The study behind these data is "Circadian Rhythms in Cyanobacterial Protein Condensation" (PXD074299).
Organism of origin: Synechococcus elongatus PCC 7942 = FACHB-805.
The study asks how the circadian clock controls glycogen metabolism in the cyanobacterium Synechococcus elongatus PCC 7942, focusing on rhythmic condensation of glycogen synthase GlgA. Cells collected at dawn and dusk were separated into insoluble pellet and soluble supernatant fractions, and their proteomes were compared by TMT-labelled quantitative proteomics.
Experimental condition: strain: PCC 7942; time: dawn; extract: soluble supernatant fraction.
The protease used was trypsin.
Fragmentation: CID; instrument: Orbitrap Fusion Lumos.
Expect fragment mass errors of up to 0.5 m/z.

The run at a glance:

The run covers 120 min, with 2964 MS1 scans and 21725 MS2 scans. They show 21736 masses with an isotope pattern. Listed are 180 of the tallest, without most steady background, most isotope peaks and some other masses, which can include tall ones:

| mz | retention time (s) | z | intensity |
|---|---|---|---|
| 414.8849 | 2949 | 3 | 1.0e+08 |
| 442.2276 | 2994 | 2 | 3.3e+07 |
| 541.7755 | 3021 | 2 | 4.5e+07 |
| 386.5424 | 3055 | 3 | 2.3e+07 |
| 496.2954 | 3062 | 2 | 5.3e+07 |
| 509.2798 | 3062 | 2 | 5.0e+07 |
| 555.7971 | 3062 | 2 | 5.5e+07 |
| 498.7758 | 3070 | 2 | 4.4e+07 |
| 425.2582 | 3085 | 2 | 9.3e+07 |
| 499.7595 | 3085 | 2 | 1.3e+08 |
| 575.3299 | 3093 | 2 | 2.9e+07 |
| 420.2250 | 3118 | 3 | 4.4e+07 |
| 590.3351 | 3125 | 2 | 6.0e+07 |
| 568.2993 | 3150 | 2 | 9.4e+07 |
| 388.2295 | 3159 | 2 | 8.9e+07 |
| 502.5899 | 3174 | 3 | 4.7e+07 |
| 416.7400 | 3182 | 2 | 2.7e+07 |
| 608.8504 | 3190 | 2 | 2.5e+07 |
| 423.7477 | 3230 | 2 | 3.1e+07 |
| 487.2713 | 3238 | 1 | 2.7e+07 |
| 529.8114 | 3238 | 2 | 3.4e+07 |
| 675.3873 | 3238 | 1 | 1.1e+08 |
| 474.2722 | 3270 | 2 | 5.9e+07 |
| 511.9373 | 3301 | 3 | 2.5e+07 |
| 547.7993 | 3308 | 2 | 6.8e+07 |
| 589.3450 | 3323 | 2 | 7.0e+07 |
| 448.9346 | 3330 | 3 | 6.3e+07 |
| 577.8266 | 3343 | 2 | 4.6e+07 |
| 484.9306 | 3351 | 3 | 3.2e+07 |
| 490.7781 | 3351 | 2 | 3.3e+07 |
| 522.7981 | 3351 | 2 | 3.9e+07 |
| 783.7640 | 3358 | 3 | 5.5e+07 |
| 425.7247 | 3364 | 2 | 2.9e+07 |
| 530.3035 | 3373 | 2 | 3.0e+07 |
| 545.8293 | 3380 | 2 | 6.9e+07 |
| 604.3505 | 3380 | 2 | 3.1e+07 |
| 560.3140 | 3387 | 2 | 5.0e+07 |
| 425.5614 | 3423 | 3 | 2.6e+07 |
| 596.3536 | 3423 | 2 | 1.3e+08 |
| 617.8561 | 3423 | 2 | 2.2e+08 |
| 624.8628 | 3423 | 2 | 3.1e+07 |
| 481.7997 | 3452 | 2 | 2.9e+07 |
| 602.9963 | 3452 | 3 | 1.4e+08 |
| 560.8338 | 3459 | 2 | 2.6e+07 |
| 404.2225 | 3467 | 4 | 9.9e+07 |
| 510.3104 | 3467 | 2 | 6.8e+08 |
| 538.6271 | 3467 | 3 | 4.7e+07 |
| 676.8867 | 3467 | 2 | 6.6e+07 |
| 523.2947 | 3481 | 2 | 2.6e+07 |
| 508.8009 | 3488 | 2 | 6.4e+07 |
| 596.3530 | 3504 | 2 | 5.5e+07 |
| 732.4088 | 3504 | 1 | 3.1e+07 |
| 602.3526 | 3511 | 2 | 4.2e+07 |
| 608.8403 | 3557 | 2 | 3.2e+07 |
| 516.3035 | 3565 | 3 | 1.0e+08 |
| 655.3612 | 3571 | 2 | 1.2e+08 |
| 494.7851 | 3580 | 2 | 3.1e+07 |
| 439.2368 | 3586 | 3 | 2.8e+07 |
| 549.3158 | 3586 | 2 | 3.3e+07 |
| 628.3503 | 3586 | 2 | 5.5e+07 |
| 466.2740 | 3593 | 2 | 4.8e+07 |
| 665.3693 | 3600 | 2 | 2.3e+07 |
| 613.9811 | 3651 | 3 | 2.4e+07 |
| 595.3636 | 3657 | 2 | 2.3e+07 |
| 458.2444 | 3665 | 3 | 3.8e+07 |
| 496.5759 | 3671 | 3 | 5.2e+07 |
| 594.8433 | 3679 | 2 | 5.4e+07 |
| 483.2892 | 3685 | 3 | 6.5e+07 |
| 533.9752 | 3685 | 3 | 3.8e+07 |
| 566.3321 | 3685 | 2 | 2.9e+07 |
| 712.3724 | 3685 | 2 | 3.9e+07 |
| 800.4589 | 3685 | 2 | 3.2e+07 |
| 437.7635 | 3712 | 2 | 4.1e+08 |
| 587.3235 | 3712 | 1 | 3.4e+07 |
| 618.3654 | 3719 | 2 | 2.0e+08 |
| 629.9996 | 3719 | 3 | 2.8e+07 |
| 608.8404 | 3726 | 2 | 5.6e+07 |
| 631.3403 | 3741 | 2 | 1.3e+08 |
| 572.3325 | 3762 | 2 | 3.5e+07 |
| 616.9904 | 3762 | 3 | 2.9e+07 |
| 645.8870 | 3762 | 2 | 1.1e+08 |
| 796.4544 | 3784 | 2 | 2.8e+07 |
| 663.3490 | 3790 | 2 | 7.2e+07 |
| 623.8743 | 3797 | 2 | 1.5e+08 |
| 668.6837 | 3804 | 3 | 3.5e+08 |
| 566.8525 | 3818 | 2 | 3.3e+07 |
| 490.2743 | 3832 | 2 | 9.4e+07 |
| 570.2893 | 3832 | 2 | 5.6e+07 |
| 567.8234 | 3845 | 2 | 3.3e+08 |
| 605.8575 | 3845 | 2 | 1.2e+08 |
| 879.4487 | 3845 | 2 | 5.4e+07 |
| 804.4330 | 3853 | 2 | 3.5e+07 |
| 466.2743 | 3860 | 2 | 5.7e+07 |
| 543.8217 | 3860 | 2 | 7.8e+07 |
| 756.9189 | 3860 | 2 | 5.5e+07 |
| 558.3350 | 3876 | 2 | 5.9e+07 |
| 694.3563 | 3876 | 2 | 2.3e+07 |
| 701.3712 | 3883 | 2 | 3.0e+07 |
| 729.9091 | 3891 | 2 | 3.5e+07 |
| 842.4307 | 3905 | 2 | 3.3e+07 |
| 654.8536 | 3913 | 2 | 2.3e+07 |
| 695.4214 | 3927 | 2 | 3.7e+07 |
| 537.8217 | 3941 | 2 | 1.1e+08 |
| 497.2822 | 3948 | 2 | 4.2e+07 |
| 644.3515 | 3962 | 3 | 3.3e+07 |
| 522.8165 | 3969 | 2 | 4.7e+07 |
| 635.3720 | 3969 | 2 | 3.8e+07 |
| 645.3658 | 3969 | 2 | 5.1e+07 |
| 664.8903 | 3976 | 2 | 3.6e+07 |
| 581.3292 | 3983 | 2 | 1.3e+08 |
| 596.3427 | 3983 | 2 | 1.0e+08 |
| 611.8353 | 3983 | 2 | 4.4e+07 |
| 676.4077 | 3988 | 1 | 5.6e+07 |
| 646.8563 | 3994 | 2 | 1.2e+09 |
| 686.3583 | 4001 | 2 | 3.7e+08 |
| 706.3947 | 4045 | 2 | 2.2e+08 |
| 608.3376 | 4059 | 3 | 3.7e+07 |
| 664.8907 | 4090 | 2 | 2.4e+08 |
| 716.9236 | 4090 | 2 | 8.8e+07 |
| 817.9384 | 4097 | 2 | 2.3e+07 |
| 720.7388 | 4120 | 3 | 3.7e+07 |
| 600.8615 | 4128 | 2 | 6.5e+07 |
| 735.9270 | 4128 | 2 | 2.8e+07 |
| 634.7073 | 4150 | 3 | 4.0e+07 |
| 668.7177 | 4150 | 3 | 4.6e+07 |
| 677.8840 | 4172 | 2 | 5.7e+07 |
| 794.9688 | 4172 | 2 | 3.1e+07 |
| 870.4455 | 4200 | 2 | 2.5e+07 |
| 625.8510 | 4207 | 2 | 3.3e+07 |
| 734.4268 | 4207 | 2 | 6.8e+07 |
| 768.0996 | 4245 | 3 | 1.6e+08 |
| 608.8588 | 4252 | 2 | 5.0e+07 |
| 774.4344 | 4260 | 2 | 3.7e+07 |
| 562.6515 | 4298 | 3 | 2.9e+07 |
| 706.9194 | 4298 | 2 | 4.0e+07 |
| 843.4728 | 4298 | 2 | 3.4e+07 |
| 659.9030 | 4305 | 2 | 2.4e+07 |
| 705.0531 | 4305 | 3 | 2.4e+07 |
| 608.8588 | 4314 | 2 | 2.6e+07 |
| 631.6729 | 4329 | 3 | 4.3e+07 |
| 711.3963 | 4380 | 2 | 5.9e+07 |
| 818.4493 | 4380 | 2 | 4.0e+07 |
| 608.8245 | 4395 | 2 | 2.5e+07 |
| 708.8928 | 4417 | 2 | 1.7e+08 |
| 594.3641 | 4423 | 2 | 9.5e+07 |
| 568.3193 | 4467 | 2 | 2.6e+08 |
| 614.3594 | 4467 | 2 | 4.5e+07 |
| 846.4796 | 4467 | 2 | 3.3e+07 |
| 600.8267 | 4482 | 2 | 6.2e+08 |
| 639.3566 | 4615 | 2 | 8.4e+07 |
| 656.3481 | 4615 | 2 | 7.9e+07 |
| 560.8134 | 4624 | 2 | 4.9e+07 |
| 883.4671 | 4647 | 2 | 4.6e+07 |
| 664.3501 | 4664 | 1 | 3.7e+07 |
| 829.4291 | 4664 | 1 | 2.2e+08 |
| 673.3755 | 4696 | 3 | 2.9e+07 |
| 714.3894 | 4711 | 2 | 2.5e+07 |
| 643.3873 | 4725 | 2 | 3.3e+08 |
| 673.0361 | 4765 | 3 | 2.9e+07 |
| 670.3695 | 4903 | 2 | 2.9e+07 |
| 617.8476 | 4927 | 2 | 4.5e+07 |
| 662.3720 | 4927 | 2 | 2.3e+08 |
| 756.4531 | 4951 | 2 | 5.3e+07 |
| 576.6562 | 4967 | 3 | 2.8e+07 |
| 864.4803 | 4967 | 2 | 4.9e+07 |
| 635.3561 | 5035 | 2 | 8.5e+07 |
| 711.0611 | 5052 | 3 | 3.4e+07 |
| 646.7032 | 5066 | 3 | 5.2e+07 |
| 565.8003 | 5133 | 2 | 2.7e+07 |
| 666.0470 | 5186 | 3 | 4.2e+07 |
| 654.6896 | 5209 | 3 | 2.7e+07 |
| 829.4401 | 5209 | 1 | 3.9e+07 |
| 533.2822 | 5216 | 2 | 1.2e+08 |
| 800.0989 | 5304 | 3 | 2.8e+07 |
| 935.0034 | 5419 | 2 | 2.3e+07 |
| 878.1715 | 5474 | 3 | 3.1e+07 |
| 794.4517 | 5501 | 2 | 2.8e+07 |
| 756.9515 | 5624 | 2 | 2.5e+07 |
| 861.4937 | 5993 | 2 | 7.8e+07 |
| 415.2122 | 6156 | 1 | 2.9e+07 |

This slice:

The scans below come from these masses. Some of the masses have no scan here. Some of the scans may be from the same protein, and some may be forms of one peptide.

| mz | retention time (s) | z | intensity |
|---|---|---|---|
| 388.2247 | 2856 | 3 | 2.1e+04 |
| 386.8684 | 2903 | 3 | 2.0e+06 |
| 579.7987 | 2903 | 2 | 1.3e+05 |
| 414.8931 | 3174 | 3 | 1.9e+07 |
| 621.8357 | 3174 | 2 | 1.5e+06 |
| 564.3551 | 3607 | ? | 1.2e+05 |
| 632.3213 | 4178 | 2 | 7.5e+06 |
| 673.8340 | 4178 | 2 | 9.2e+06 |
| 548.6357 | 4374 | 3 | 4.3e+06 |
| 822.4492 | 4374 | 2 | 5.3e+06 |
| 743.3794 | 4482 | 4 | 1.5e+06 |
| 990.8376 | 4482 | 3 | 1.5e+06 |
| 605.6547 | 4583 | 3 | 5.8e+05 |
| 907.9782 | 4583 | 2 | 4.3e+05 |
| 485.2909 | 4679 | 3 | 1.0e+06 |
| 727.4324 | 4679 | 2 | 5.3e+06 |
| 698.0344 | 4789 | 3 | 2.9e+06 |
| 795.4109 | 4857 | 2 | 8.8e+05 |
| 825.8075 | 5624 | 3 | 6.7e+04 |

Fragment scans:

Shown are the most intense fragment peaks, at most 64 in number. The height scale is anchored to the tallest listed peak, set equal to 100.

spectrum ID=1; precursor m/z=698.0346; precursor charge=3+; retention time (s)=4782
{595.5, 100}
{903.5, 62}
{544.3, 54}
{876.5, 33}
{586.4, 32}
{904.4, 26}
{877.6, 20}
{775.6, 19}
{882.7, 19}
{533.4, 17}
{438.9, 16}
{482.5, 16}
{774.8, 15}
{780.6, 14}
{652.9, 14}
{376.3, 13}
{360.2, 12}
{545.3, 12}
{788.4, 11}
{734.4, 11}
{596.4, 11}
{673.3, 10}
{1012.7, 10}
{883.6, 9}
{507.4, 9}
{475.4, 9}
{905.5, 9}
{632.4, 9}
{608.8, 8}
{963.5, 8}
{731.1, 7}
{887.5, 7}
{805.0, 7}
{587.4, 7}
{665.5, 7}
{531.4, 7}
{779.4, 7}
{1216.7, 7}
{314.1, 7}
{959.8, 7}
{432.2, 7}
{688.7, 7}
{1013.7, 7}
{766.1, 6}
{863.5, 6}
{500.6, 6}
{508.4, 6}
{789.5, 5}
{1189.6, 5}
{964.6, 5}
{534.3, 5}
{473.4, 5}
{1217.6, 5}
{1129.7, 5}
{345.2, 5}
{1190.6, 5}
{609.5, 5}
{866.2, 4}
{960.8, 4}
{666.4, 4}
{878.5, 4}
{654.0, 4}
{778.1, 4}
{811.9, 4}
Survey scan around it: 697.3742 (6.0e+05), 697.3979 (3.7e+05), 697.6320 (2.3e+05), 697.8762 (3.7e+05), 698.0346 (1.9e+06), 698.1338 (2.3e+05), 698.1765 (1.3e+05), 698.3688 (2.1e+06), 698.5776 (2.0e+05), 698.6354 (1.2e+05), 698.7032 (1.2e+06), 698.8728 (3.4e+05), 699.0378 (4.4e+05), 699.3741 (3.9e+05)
ID: [+229.1629]-NTVPFDPESPFVTSGIR 99%
Peak identities:
345.2 y3
432.2 y4
438.9 y8++
482.5 y9++
533.4 y5
534.3 y5 13C
544.3 b3
545.3 b3 13C
586.4 y11-H2O++
595.5 y11++
608.8 b9++
632.4 y6
652.9 y12++
731.1 b11++
774.8 y14++
779.4 y7
780.6 b12++
788.4 b5
789.5 b5 13C
876.5 y8
877.6 y8 13C
903.5 b6
904.4 b6 13C
963.5 y9
964.6 y9 13C
1129.7 b8
1189.6 y11
1190.6 y11 13C
1216.7 b9
1217.6 b9 13C

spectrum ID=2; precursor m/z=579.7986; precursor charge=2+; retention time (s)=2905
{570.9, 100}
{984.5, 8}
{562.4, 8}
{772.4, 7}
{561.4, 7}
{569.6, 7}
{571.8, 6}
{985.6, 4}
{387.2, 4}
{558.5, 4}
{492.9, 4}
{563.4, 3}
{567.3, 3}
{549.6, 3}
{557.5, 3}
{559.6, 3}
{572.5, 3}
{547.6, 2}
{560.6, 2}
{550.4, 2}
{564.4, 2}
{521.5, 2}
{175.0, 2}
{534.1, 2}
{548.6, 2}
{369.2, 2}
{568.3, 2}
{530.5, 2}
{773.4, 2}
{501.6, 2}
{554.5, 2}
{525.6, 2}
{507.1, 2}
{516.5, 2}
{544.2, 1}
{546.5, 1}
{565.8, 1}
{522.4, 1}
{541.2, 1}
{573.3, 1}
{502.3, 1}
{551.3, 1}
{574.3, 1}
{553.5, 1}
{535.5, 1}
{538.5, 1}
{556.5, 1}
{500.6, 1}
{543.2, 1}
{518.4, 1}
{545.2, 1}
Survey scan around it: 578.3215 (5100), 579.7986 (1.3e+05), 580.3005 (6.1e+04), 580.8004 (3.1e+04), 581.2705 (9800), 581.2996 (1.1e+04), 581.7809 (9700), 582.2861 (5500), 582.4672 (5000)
ID: [+229.1629]-RC[+57.0215]PEPDR 90%
Peak identities:
175.0 y1
369.2 y3-H2O
387.2 y3
570.9 p-H2O++
772.4 b4
773.4 b4 13C
984.5 b6
985.6 b6 13C

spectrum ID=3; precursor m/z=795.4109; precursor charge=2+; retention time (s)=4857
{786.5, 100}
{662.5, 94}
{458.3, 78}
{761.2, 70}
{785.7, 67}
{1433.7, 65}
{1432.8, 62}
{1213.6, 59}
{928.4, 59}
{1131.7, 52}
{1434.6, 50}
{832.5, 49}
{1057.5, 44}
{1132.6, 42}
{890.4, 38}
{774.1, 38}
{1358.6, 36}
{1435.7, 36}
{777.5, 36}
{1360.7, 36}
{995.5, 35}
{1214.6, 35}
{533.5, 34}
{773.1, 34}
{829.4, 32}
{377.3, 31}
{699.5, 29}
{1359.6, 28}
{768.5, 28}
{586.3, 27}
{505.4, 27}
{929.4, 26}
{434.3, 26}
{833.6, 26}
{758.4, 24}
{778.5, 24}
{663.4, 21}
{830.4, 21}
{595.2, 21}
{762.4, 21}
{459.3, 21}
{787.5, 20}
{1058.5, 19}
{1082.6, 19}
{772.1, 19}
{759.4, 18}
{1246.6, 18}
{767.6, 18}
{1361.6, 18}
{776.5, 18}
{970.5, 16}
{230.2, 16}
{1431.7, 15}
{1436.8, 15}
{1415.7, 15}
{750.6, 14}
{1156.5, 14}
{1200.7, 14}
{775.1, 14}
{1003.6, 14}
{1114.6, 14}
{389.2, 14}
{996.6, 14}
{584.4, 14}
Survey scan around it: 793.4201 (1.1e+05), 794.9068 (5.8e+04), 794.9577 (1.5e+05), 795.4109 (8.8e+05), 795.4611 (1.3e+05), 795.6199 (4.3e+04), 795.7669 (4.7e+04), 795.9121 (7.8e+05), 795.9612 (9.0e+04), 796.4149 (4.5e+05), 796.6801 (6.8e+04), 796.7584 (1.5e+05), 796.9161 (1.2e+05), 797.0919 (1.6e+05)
ID: [+229.1629]-FGVEVAYSFEGR 99%
Peak identities:
377.3 b1
434.3 b2
505.4 a3
533.5 b3
595.2 y5
662.5 b4
663.4 b4 13C
758.4 y6
761.2 b5
762.4 b5 13C
786.5 p-H2O++
829.4 y7
830.4 y7 13C
832.5 b6
833.6 b6 13C
928.4 y8
929.4 y8 13C
995.5 b7
996.6 b7 13C
1057.5 y9
1058.5 y9 13C
1082.6 b8
1156.5 y10
1213.6 y11
1214.6 y11 13C
1358.6 b10
1359.6 b10 13C
1415.7 b11

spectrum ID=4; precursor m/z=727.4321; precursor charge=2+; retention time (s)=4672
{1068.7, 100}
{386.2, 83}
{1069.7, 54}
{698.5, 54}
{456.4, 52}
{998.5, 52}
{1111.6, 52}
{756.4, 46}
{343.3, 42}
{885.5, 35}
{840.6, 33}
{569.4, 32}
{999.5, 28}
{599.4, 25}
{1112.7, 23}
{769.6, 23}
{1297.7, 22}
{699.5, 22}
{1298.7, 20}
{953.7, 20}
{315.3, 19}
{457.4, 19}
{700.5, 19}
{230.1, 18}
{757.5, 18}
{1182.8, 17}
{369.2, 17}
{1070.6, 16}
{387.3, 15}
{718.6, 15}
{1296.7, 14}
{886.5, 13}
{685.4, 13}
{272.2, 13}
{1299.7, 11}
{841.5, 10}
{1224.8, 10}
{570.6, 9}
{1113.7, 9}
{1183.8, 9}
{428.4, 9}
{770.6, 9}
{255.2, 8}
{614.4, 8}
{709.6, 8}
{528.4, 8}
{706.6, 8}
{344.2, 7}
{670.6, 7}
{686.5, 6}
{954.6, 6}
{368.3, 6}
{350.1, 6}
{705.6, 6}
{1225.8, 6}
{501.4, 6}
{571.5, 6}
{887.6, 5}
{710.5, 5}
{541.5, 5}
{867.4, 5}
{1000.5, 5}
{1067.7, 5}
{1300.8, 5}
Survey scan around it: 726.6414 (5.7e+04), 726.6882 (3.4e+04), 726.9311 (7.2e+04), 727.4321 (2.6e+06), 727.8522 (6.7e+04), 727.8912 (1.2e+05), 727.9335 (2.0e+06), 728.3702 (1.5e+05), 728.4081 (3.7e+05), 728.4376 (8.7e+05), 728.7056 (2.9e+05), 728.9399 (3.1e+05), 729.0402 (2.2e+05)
ID: [+229.1629]-LIIEAAIDNPR 99%
Peak identities:
255.2 y2-NH3
272.2 y2
315.3 a1
343.3 b1
368.3 y3-H2O
369.2 y3-NH3
386.2 y3
387.3 y3 13C
428.4 a2
456.4 b2
457.4 b2 13C
501.4 y4
541.5 a3
569.4 b3
570.6 b3 13C
614.4 y5
670.6 a4
685.4 y6
686.5 y6 13C
698.5 b4
699.5 b4 13C
718.6 p-H2O++
756.4 y7
757.5 y7 13C
769.6 b5
770.6 b5 13C
840.6 b6
841.5 b6 13C
867.4 y8-H2O
885.5 y8
886.5 y8 13C
953.7 b7
954.6 b7 13C
998.5 y9
999.5 y9 13C
1068.7 b8
1069.7 b8 13C
1111.6 y10
1112.7 y10 13C
1182.8 b9
1183.8 b9 13C

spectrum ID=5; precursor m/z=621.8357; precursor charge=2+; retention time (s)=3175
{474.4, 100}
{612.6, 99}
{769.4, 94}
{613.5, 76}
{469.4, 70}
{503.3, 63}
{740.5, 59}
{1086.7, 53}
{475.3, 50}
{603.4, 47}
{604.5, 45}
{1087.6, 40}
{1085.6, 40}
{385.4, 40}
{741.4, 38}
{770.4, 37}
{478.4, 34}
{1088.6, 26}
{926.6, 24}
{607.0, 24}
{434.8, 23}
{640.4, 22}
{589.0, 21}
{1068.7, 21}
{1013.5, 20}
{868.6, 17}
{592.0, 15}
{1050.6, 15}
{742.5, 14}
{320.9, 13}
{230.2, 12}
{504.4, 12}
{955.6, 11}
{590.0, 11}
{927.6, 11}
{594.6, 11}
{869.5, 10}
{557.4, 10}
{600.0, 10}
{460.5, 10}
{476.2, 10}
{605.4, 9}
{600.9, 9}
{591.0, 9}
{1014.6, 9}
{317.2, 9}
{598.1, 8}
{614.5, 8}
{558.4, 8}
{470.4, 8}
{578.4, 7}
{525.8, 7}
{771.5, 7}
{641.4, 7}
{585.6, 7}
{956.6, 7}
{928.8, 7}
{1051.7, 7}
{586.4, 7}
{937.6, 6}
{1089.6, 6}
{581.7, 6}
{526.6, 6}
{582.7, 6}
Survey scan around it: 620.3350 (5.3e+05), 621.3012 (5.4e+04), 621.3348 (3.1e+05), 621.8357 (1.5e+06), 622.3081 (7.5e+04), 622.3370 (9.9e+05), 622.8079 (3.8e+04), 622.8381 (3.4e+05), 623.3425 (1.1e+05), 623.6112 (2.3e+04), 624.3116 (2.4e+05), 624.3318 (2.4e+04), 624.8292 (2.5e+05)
ID: [+229.1629]-SGEHEVSIR 99%
Peak identities:
317.2 b1
320.9 b4++
385.4 b5++
434.8 b6++
474.4 y4
478.4 b7++
503.3 b3
504.4 b3 13C
603.4 y5
612.6 p-H2O++
640.4 b4
641.4 b4 13C
740.5 y6
769.4 b5
770.4 b5 13C
868.6 b6
869.5 y7
926.6 y8
927.6 y8 13C
937.6 b7-H2O
955.6 b7
956.6 b7 13C
1050.6 b8-H2O
1051.7 b8-H2O 13C
1068.7 b8

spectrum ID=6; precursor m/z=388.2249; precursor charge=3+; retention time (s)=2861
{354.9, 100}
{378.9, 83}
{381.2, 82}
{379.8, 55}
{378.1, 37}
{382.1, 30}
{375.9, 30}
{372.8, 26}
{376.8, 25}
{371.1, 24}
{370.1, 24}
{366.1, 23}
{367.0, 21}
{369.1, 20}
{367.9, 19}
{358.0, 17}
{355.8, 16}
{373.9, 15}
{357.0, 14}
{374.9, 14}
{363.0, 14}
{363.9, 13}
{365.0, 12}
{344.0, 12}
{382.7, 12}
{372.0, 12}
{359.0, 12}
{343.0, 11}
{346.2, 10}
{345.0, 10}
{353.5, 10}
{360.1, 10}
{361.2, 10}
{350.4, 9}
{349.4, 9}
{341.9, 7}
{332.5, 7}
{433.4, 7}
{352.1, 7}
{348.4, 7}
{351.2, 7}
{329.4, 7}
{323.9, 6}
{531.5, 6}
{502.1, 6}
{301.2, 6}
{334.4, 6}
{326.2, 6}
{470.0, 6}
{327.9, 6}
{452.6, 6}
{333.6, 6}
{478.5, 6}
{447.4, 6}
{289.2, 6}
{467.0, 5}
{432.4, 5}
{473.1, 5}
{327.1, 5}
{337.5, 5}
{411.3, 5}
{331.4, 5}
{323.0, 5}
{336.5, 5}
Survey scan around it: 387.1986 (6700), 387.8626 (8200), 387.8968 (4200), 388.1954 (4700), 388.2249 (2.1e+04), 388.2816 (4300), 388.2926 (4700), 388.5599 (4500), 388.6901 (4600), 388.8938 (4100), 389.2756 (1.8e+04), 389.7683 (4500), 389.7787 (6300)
ID: no confident match

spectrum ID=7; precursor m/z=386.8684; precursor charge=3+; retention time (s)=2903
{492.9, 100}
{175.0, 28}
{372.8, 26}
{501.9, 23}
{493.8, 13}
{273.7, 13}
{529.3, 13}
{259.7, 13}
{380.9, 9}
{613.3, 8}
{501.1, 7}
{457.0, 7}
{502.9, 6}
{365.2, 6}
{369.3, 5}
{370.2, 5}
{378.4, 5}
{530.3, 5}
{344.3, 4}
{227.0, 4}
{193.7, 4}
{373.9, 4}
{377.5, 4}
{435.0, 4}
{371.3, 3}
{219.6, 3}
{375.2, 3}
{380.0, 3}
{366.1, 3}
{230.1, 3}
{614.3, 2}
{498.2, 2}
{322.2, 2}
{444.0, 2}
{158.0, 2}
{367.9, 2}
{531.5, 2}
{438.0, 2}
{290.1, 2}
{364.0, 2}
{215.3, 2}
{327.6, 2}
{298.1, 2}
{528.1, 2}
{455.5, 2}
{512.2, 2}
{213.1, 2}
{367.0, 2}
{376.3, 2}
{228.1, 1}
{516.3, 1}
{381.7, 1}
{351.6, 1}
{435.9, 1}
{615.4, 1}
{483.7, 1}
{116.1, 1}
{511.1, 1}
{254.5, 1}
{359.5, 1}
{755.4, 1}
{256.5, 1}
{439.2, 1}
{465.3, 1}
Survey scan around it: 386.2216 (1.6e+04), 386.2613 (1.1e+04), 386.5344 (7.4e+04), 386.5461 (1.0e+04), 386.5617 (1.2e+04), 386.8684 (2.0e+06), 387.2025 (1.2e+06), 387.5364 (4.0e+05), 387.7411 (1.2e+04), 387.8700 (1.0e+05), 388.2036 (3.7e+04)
ID: [+229.1629]-RC[+57.0215]PEPDR 98%
Peak identities:
175.0 y1
273.7 b2++
322.2 b3++
369.3 y3-H2O
380.9 p-H2O+++
492.9 b6++
529.3 b2-NH3
530.3 b2-NH3 13C
613.3 y5
614.3 y5 13C

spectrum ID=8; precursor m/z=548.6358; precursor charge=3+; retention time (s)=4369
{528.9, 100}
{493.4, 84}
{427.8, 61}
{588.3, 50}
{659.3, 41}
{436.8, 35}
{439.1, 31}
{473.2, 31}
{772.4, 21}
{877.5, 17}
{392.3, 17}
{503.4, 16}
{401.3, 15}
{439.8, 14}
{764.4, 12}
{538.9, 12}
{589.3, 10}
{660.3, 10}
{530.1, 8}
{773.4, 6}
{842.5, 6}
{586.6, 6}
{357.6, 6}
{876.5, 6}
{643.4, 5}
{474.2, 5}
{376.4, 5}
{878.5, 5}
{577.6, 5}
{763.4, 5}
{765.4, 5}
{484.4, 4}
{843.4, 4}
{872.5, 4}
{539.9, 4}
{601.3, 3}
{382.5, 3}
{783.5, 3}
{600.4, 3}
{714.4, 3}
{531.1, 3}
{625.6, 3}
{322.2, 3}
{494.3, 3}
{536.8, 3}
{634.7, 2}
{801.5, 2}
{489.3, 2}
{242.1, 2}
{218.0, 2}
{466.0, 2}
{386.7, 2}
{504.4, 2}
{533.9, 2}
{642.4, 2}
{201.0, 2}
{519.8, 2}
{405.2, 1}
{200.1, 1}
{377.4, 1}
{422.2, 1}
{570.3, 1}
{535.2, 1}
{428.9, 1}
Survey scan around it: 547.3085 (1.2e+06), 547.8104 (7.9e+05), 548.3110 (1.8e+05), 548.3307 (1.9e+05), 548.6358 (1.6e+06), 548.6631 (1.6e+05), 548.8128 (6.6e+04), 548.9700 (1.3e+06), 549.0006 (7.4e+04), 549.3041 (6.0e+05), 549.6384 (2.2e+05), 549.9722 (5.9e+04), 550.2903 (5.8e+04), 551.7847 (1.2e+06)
ID: [+229.1629]-SAAAIASALADPSNR 99%
Peak identities:
392.3 b7-H2O++
401.3 b7++
427.8 b8-H2O++
436.8 b8++
473.2 y4
474.2 y4 13C
493.4 b9++
528.9 b10++
588.3 y5
589.3 y5 13C
643.4 b5
659.3 y6
660.3 y6 13C
714.4 b6
772.4 y7
773.4 y7 13C
801.5 b7
872.5 b8

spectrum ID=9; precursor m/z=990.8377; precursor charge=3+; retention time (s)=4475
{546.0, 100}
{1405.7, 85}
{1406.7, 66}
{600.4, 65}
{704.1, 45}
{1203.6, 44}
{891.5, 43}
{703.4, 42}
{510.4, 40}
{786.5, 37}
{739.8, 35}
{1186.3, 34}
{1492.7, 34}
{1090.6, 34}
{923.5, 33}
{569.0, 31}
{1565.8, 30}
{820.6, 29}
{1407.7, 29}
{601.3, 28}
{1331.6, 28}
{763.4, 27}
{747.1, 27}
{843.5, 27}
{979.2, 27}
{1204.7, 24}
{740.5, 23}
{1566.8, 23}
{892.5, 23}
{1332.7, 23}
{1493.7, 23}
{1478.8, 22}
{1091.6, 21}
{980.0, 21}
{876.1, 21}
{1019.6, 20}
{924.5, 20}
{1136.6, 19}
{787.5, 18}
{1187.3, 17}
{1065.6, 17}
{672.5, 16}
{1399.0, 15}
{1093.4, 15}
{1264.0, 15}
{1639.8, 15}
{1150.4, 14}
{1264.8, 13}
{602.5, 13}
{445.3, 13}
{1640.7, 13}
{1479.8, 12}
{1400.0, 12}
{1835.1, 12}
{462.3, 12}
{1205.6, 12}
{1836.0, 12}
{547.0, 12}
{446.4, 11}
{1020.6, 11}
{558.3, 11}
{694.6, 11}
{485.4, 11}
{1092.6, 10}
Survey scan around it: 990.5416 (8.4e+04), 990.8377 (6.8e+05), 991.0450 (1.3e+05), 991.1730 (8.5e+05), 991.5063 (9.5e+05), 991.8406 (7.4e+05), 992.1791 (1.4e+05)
ID: [+229.1629]-AIADYQQALQFSPGDAAAHNNLGNVR 99%
Peak identities:
445.3 y4
462.3 y8++
485.4 b3
510.4 b7++
546.0 b8++
558.3 y5
569.0 y11++
600.4 b4
601.3 b4 13C
672.5 y6
703.4 y14++
747.1 y15++
763.4 b5
786.5 y7
787.5 y7 13C
820.6 y16++
891.5 b6
892.5 b6 13C
923.5 y8
924.5 y8 13C
1019.6 b7
1020.6 b7 13C
1065.6 y10
1090.6 b8
1091.6 b8 13C
1093.4 b19++
1136.6 y11
1150.4 b20++
1186.3 y22++
1203.6 b9
1204.7 b9 13C
1264.0 b22++
1331.6 b10
1332.7 b10 13C
1399.0 b25++
1405.7 y14
1406.7 y14 13C
1478.8 b11
1479.8 b11 13C
1492.7 y15
1493.7 y15 13C
1565.8 b12
1566.8 b12 13C
1639.8 y16
1640.7 y16 13C

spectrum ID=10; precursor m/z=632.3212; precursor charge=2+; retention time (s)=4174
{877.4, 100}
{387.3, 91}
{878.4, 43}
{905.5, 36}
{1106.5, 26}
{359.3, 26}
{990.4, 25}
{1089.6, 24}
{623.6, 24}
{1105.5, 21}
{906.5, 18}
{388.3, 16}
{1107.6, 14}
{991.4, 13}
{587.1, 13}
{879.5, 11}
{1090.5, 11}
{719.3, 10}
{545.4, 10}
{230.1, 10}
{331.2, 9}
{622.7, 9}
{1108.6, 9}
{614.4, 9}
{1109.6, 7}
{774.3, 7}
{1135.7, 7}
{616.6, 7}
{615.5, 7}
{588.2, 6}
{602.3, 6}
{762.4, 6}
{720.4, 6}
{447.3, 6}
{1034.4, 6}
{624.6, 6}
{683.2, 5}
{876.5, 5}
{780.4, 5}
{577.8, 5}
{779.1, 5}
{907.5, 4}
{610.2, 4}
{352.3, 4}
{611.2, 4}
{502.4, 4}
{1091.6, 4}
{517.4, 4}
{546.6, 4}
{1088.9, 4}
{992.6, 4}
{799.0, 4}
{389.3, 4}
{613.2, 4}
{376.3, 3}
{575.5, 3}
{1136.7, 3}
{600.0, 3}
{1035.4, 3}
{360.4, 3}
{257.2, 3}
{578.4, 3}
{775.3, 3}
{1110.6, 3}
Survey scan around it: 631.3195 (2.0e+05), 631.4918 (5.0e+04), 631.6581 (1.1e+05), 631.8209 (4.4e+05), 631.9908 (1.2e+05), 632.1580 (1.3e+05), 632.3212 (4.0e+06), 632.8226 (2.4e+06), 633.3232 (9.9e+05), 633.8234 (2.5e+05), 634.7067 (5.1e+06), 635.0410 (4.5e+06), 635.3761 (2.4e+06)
ID: [+229.1629]-EWGC[+57.0215]DLVR 99%
Peak identities:
257.2 y2-NH3
331.2 a1
359.3 b1
387.3 y3
388.3 y3 13C
502.4 y4
517.4 a2
545.4 b2
546.6 b2 13C
602.3 b3
623.6 p-H2O++
719.3 y6
720.4 y6 13C
762.4 b4
877.4 b5
878.4 b5 13C
905.5 y7
906.5 y7 13C
990.4 b6
991.4 b6 13C
1089.6 b7
1090.5 b7 13C

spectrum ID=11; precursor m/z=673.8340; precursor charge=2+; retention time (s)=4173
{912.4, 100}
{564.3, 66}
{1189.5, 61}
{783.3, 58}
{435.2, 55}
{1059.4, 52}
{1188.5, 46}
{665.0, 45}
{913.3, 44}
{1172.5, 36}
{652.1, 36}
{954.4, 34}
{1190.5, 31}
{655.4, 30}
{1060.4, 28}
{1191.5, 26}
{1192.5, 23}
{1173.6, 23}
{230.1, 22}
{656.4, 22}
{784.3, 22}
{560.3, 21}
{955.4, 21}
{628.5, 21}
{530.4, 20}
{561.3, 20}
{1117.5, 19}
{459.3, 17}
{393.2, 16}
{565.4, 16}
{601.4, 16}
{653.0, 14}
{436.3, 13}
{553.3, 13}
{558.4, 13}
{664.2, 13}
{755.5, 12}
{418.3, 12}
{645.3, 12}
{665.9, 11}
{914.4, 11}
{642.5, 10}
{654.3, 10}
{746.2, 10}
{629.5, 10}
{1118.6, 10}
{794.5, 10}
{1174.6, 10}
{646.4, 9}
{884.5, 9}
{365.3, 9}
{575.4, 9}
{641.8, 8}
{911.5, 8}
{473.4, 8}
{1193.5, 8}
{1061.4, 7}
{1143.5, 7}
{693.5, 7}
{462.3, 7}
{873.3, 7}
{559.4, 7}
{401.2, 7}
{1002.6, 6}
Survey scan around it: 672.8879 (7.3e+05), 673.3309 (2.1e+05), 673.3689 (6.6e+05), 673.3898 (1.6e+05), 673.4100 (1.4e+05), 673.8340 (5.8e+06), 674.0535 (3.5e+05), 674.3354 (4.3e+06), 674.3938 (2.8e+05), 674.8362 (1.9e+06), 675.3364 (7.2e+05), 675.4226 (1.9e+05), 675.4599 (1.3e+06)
ID: [+229.1629]-YC[+57.0215]TEEFLR 99%
Peak identities:
365.3 a1
393.2 b1
435.2 y3
436.3 y3 13C
553.3 b2
564.3 y4
565.4 y4 13C
654.3 b3
665.0 p-H2O++
693.5 y5
783.3 b4
784.3 b4 13C
794.5 y6
912.4 b5
913.3 b5 13C
954.4 y7
955.4 y7 13C
1059.4 b6
1060.4 b6 13C
1172.5 b7
1173.6 b7 13C

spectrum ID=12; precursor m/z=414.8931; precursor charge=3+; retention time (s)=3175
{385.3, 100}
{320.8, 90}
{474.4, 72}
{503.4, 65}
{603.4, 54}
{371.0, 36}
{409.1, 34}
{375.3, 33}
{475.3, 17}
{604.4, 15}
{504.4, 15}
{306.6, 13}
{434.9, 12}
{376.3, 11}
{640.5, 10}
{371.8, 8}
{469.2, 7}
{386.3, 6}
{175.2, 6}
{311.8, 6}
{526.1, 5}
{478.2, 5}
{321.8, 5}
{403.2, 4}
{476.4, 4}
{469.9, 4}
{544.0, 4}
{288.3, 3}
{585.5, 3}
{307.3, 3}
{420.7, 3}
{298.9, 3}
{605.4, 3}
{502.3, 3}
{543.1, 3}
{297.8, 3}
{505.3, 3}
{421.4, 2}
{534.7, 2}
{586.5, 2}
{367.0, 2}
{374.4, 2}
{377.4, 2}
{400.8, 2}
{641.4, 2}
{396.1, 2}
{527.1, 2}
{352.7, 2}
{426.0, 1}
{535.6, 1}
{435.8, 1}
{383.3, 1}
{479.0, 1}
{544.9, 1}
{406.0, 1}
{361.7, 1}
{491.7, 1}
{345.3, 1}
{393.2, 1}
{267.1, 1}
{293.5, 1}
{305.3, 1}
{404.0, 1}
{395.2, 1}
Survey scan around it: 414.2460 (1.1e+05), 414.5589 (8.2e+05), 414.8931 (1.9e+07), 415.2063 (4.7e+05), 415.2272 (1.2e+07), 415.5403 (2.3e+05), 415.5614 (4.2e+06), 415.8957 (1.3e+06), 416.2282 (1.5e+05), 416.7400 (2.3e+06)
The same neutral mass as scan 5, at another charge and at about the same time. Recurring here: scan 5's b3, b4, b4++, b5++, b6++, y4 and y5.
ID: [+229.1629]-SGEHEVSIR 99%
Peak identities:
175.2 y1
288.3 y2
320.8 b4++
371.0 y6++
374.4 b2
375.3 y3
376.3 y3 13C
385.3 b5++
409.1 p-H2O+++
434.9 b6++
474.4 y4
503.4 b3
504.4 b3 13C
603.4 y5
604.4 y5 13C
640.5 b4
641.4 b4 13C

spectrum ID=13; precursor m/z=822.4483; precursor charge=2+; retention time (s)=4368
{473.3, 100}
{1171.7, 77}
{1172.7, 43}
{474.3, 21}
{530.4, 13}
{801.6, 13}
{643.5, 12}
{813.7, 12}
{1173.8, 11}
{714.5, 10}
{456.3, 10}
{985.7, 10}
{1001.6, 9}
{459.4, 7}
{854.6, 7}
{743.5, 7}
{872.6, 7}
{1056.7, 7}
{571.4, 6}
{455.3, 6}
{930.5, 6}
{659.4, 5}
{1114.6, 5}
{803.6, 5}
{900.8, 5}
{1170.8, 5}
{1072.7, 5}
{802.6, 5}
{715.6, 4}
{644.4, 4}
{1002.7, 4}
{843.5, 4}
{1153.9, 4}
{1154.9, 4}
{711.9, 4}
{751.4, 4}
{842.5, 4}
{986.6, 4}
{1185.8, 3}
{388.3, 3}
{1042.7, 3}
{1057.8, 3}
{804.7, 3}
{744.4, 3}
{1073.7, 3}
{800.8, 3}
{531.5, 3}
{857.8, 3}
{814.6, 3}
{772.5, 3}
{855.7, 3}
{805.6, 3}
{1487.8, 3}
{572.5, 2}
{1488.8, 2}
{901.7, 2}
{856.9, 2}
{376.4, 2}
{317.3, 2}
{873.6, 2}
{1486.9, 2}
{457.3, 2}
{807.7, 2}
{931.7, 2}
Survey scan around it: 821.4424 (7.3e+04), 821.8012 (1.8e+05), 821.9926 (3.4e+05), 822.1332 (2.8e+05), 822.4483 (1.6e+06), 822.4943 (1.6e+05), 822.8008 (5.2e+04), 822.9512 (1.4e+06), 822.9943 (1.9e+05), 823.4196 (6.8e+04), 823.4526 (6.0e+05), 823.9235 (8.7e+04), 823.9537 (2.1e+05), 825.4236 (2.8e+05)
Same neutral mass as scan 8, in a different charge state and at about the same time. Recurring here: that scan's b5, b6, b7, b8, y4, y6 and y7.
ID: [+229.1629]-SAAAIASALADPSNR 99%
Peak identities:
317.3 b1
376.4 y3
388.3 b2
455.3 y4-H2O
456.3 y4-NH3
457.3 y4-NH3 13C
459.4 b3
473.3 y4
474.3 y4 13C
530.4 b4
531.5 b4 13C
643.5 b5
644.4 b5 13C
659.4 y6
714.5 b6
715.6 b6 13C
772.5 y7
801.6 b7
802.6 b7 13C
813.7 p-H2O++
843.5 y8
854.6 b8-H2O
855.7 b8-H2O 13C
872.6 b8
873.6 b8 13C
930.5 y9
931.7 y9 13C
985.7 b9
986.6 b9 13C
1001.6 y10
1002.7 y10 13C
1056.7 b10
1057.8 b10 13C
1114.6 y11
1171.7 b11
1172.7 b11 13C
1185.8 y12

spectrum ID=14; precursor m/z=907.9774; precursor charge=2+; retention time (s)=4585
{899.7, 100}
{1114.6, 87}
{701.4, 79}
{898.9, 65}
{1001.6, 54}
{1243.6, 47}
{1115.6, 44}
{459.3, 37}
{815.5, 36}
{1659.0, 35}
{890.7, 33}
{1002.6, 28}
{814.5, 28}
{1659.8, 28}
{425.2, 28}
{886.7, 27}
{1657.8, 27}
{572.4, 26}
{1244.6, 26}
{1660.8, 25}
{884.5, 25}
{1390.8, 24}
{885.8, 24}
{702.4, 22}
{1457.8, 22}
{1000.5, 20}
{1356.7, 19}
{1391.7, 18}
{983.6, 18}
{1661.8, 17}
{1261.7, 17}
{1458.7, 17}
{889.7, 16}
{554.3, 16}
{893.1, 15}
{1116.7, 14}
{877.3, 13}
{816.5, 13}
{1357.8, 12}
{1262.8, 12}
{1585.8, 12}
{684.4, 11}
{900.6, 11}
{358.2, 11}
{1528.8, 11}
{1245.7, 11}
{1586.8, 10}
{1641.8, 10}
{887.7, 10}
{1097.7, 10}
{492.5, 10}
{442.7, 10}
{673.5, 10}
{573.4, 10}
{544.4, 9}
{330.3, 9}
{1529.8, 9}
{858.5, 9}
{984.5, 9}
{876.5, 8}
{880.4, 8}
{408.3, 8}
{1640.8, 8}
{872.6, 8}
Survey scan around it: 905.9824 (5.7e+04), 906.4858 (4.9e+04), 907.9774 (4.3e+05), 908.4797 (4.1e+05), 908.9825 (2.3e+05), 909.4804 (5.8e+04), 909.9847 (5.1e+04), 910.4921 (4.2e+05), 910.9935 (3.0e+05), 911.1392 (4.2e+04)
ID: [+229.1629]-GATIENSVIFEYSR 99%
Peak identities:
330.3 a2
358.2 b2
408.3 y3-NH3
425.2 y3
459.3 b3
544.4 a4
554.3 b4-H2O or y4
572.4 b4
573.4 b4 13C
673.5 a5
684.4 y5-NH3 or b5-NH3
701.4 b5 or y5
814.5 y6
815.5 b6
816.5 b6 13C
884.5 b7-H2O
898.9 p-H2O++
983.6 b8-H2O
1000.5 y8
1001.6 b8
1002.6 b8 13C
1097.7 b9-NH3
1114.6 y9
1115.6 y9 13C
1243.6 y10
1244.6 y10 13C
1261.7 b10
1262.8 b10 13C
1356.7 y11
1357.8 y11 13C
1390.8 b11
1391.7 b11 13C
1457.8 y12
1458.7 y12 13C
1528.8 y13
1529.8 y13 13C
1640.8 b13

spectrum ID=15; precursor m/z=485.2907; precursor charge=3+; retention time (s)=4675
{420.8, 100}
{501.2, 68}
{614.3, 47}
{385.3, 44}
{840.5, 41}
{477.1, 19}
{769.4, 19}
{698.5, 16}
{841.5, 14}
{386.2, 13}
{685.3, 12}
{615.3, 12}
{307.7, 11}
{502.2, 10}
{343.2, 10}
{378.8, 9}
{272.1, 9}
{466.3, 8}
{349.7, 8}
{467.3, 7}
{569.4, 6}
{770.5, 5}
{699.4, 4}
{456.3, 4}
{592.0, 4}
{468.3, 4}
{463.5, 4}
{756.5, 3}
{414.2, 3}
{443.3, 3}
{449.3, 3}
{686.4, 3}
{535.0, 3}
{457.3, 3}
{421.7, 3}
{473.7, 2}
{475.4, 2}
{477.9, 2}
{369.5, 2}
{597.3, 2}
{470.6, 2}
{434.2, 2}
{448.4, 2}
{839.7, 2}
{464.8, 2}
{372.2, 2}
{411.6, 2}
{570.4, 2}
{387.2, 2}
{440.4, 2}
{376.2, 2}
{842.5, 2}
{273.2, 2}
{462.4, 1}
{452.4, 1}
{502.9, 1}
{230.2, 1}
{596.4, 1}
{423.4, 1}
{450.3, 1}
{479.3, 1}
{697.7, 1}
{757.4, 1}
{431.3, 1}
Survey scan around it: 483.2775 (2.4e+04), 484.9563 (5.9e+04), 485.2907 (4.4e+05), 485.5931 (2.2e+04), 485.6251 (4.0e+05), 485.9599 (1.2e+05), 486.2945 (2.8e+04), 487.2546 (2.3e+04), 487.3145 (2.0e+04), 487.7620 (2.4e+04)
Same neutral mass as scan 4, in a different charge state and at about the same time. Recurring here: that scan's b5, b6, y2, y3, y4, y5, y6 and y7.
ID: [+229.1629]-LIIEAAIDNPR 99%
Peak identities:
272.1 y2
307.7 y5++
343.2 b1
378.8 y7++
385.3 b5++
386.2 y3
387.2 y3 13C
420.8 b6++
443.3 y8++
456.3 b2
477.1 b7++
501.2 y4
502.2 y4 13C
535.0 b8++
569.4 b3
570.4 b3 13C
592.0 b9++
614.3 y5
615.3 y5 13C
685.3 y6
686.4 y6 13C
698.5 b4
699.4 b4 13C
756.5 y7
757.4 y7 13C
769.4 b5
770.5 b5 13C
840.5 b6
841.5 b6 13C

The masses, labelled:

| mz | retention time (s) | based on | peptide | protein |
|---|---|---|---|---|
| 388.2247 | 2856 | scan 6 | unlabelled | - |
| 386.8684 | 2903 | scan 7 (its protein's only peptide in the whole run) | [+229.1629]-RC[+57.0215]PEPDR | Creatininase (Q31QH2) (rests on one peptide) |
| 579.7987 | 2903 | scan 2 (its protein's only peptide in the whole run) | [+229.1629]-RC[+57.0215]PEPDR | Creatininase (Q31QH2) (rests on one peptide) |
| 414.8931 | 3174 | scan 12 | [+229.1629]-SGEHEVSIR | ddl |
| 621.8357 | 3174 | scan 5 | [+229.1629]-SGEHEVSIR | ddl |
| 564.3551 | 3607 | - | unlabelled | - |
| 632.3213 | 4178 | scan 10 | [+229.1629]-EWGC[+57.0215]DLVR | Chaperon-like protein for quinone binding in photosystem II (Q31KG4) |
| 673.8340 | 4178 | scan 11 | [+229.1629]-YC[+57.0215]TEEFLR | Chaperon-like protein for quinone binding in photosystem II (Q31KG4) |
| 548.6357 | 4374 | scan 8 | [+229.1629]-SAAAIASALADPSNR | ddl |
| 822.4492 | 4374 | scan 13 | [+229.1629]-SAAAIASALADPSNR | ddl |
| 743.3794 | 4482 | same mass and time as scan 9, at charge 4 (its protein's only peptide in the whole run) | [+229.1629]-AIADYQQALQFSPGDAAAHNNLGNVR | TPR repeat (Q31LR7) (rests on one peptide) |
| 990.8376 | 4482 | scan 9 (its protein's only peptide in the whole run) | [+229.1629]-AIADYQQALQFSPGDAAAHNNLGNVR | TPR repeat (Q31LR7) (rests on one peptide) |
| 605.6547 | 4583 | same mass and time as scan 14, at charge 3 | [+229.1629]-GATIENSVIFEYSR | cugP |
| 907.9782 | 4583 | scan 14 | [+229.1629]-GATIENSVIFEYSR | cugP |
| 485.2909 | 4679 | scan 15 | [+229.1629]-LIIEAAIDNPR | ddl |
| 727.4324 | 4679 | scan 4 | [+229.1629]-LIIEAAIDNPR | ddl |
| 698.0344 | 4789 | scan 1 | [+229.1629]-NTVPFDPESPFVTSGIR | glyA |
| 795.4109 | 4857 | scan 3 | [+229.1629]-FGVEVAYSFEGR | cugP |
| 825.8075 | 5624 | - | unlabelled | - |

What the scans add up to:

- Scans 3 and 14: 2 peptides of UTP--glucose-1-phosphate uridylyltransferase (cugP, Q31LR6). These scans cover residues 70-81 and 312-325 of its 389 residues.
- Scans 4, 5, 8, 12, 13 and 15: 3 peptides of D-alanine--D-alanine ligase (ddl, Q31KL4). These scans cover residues 14-37 and 212-222 of its 347 residues.
- Scans 10 and 11: 2 peptides of Chaperon-like protein for quinone binding in photosystem II (Synpcc7942_2425, Q31KG4). These scans cover residues 42-49 and 126-133 of its 320 residues.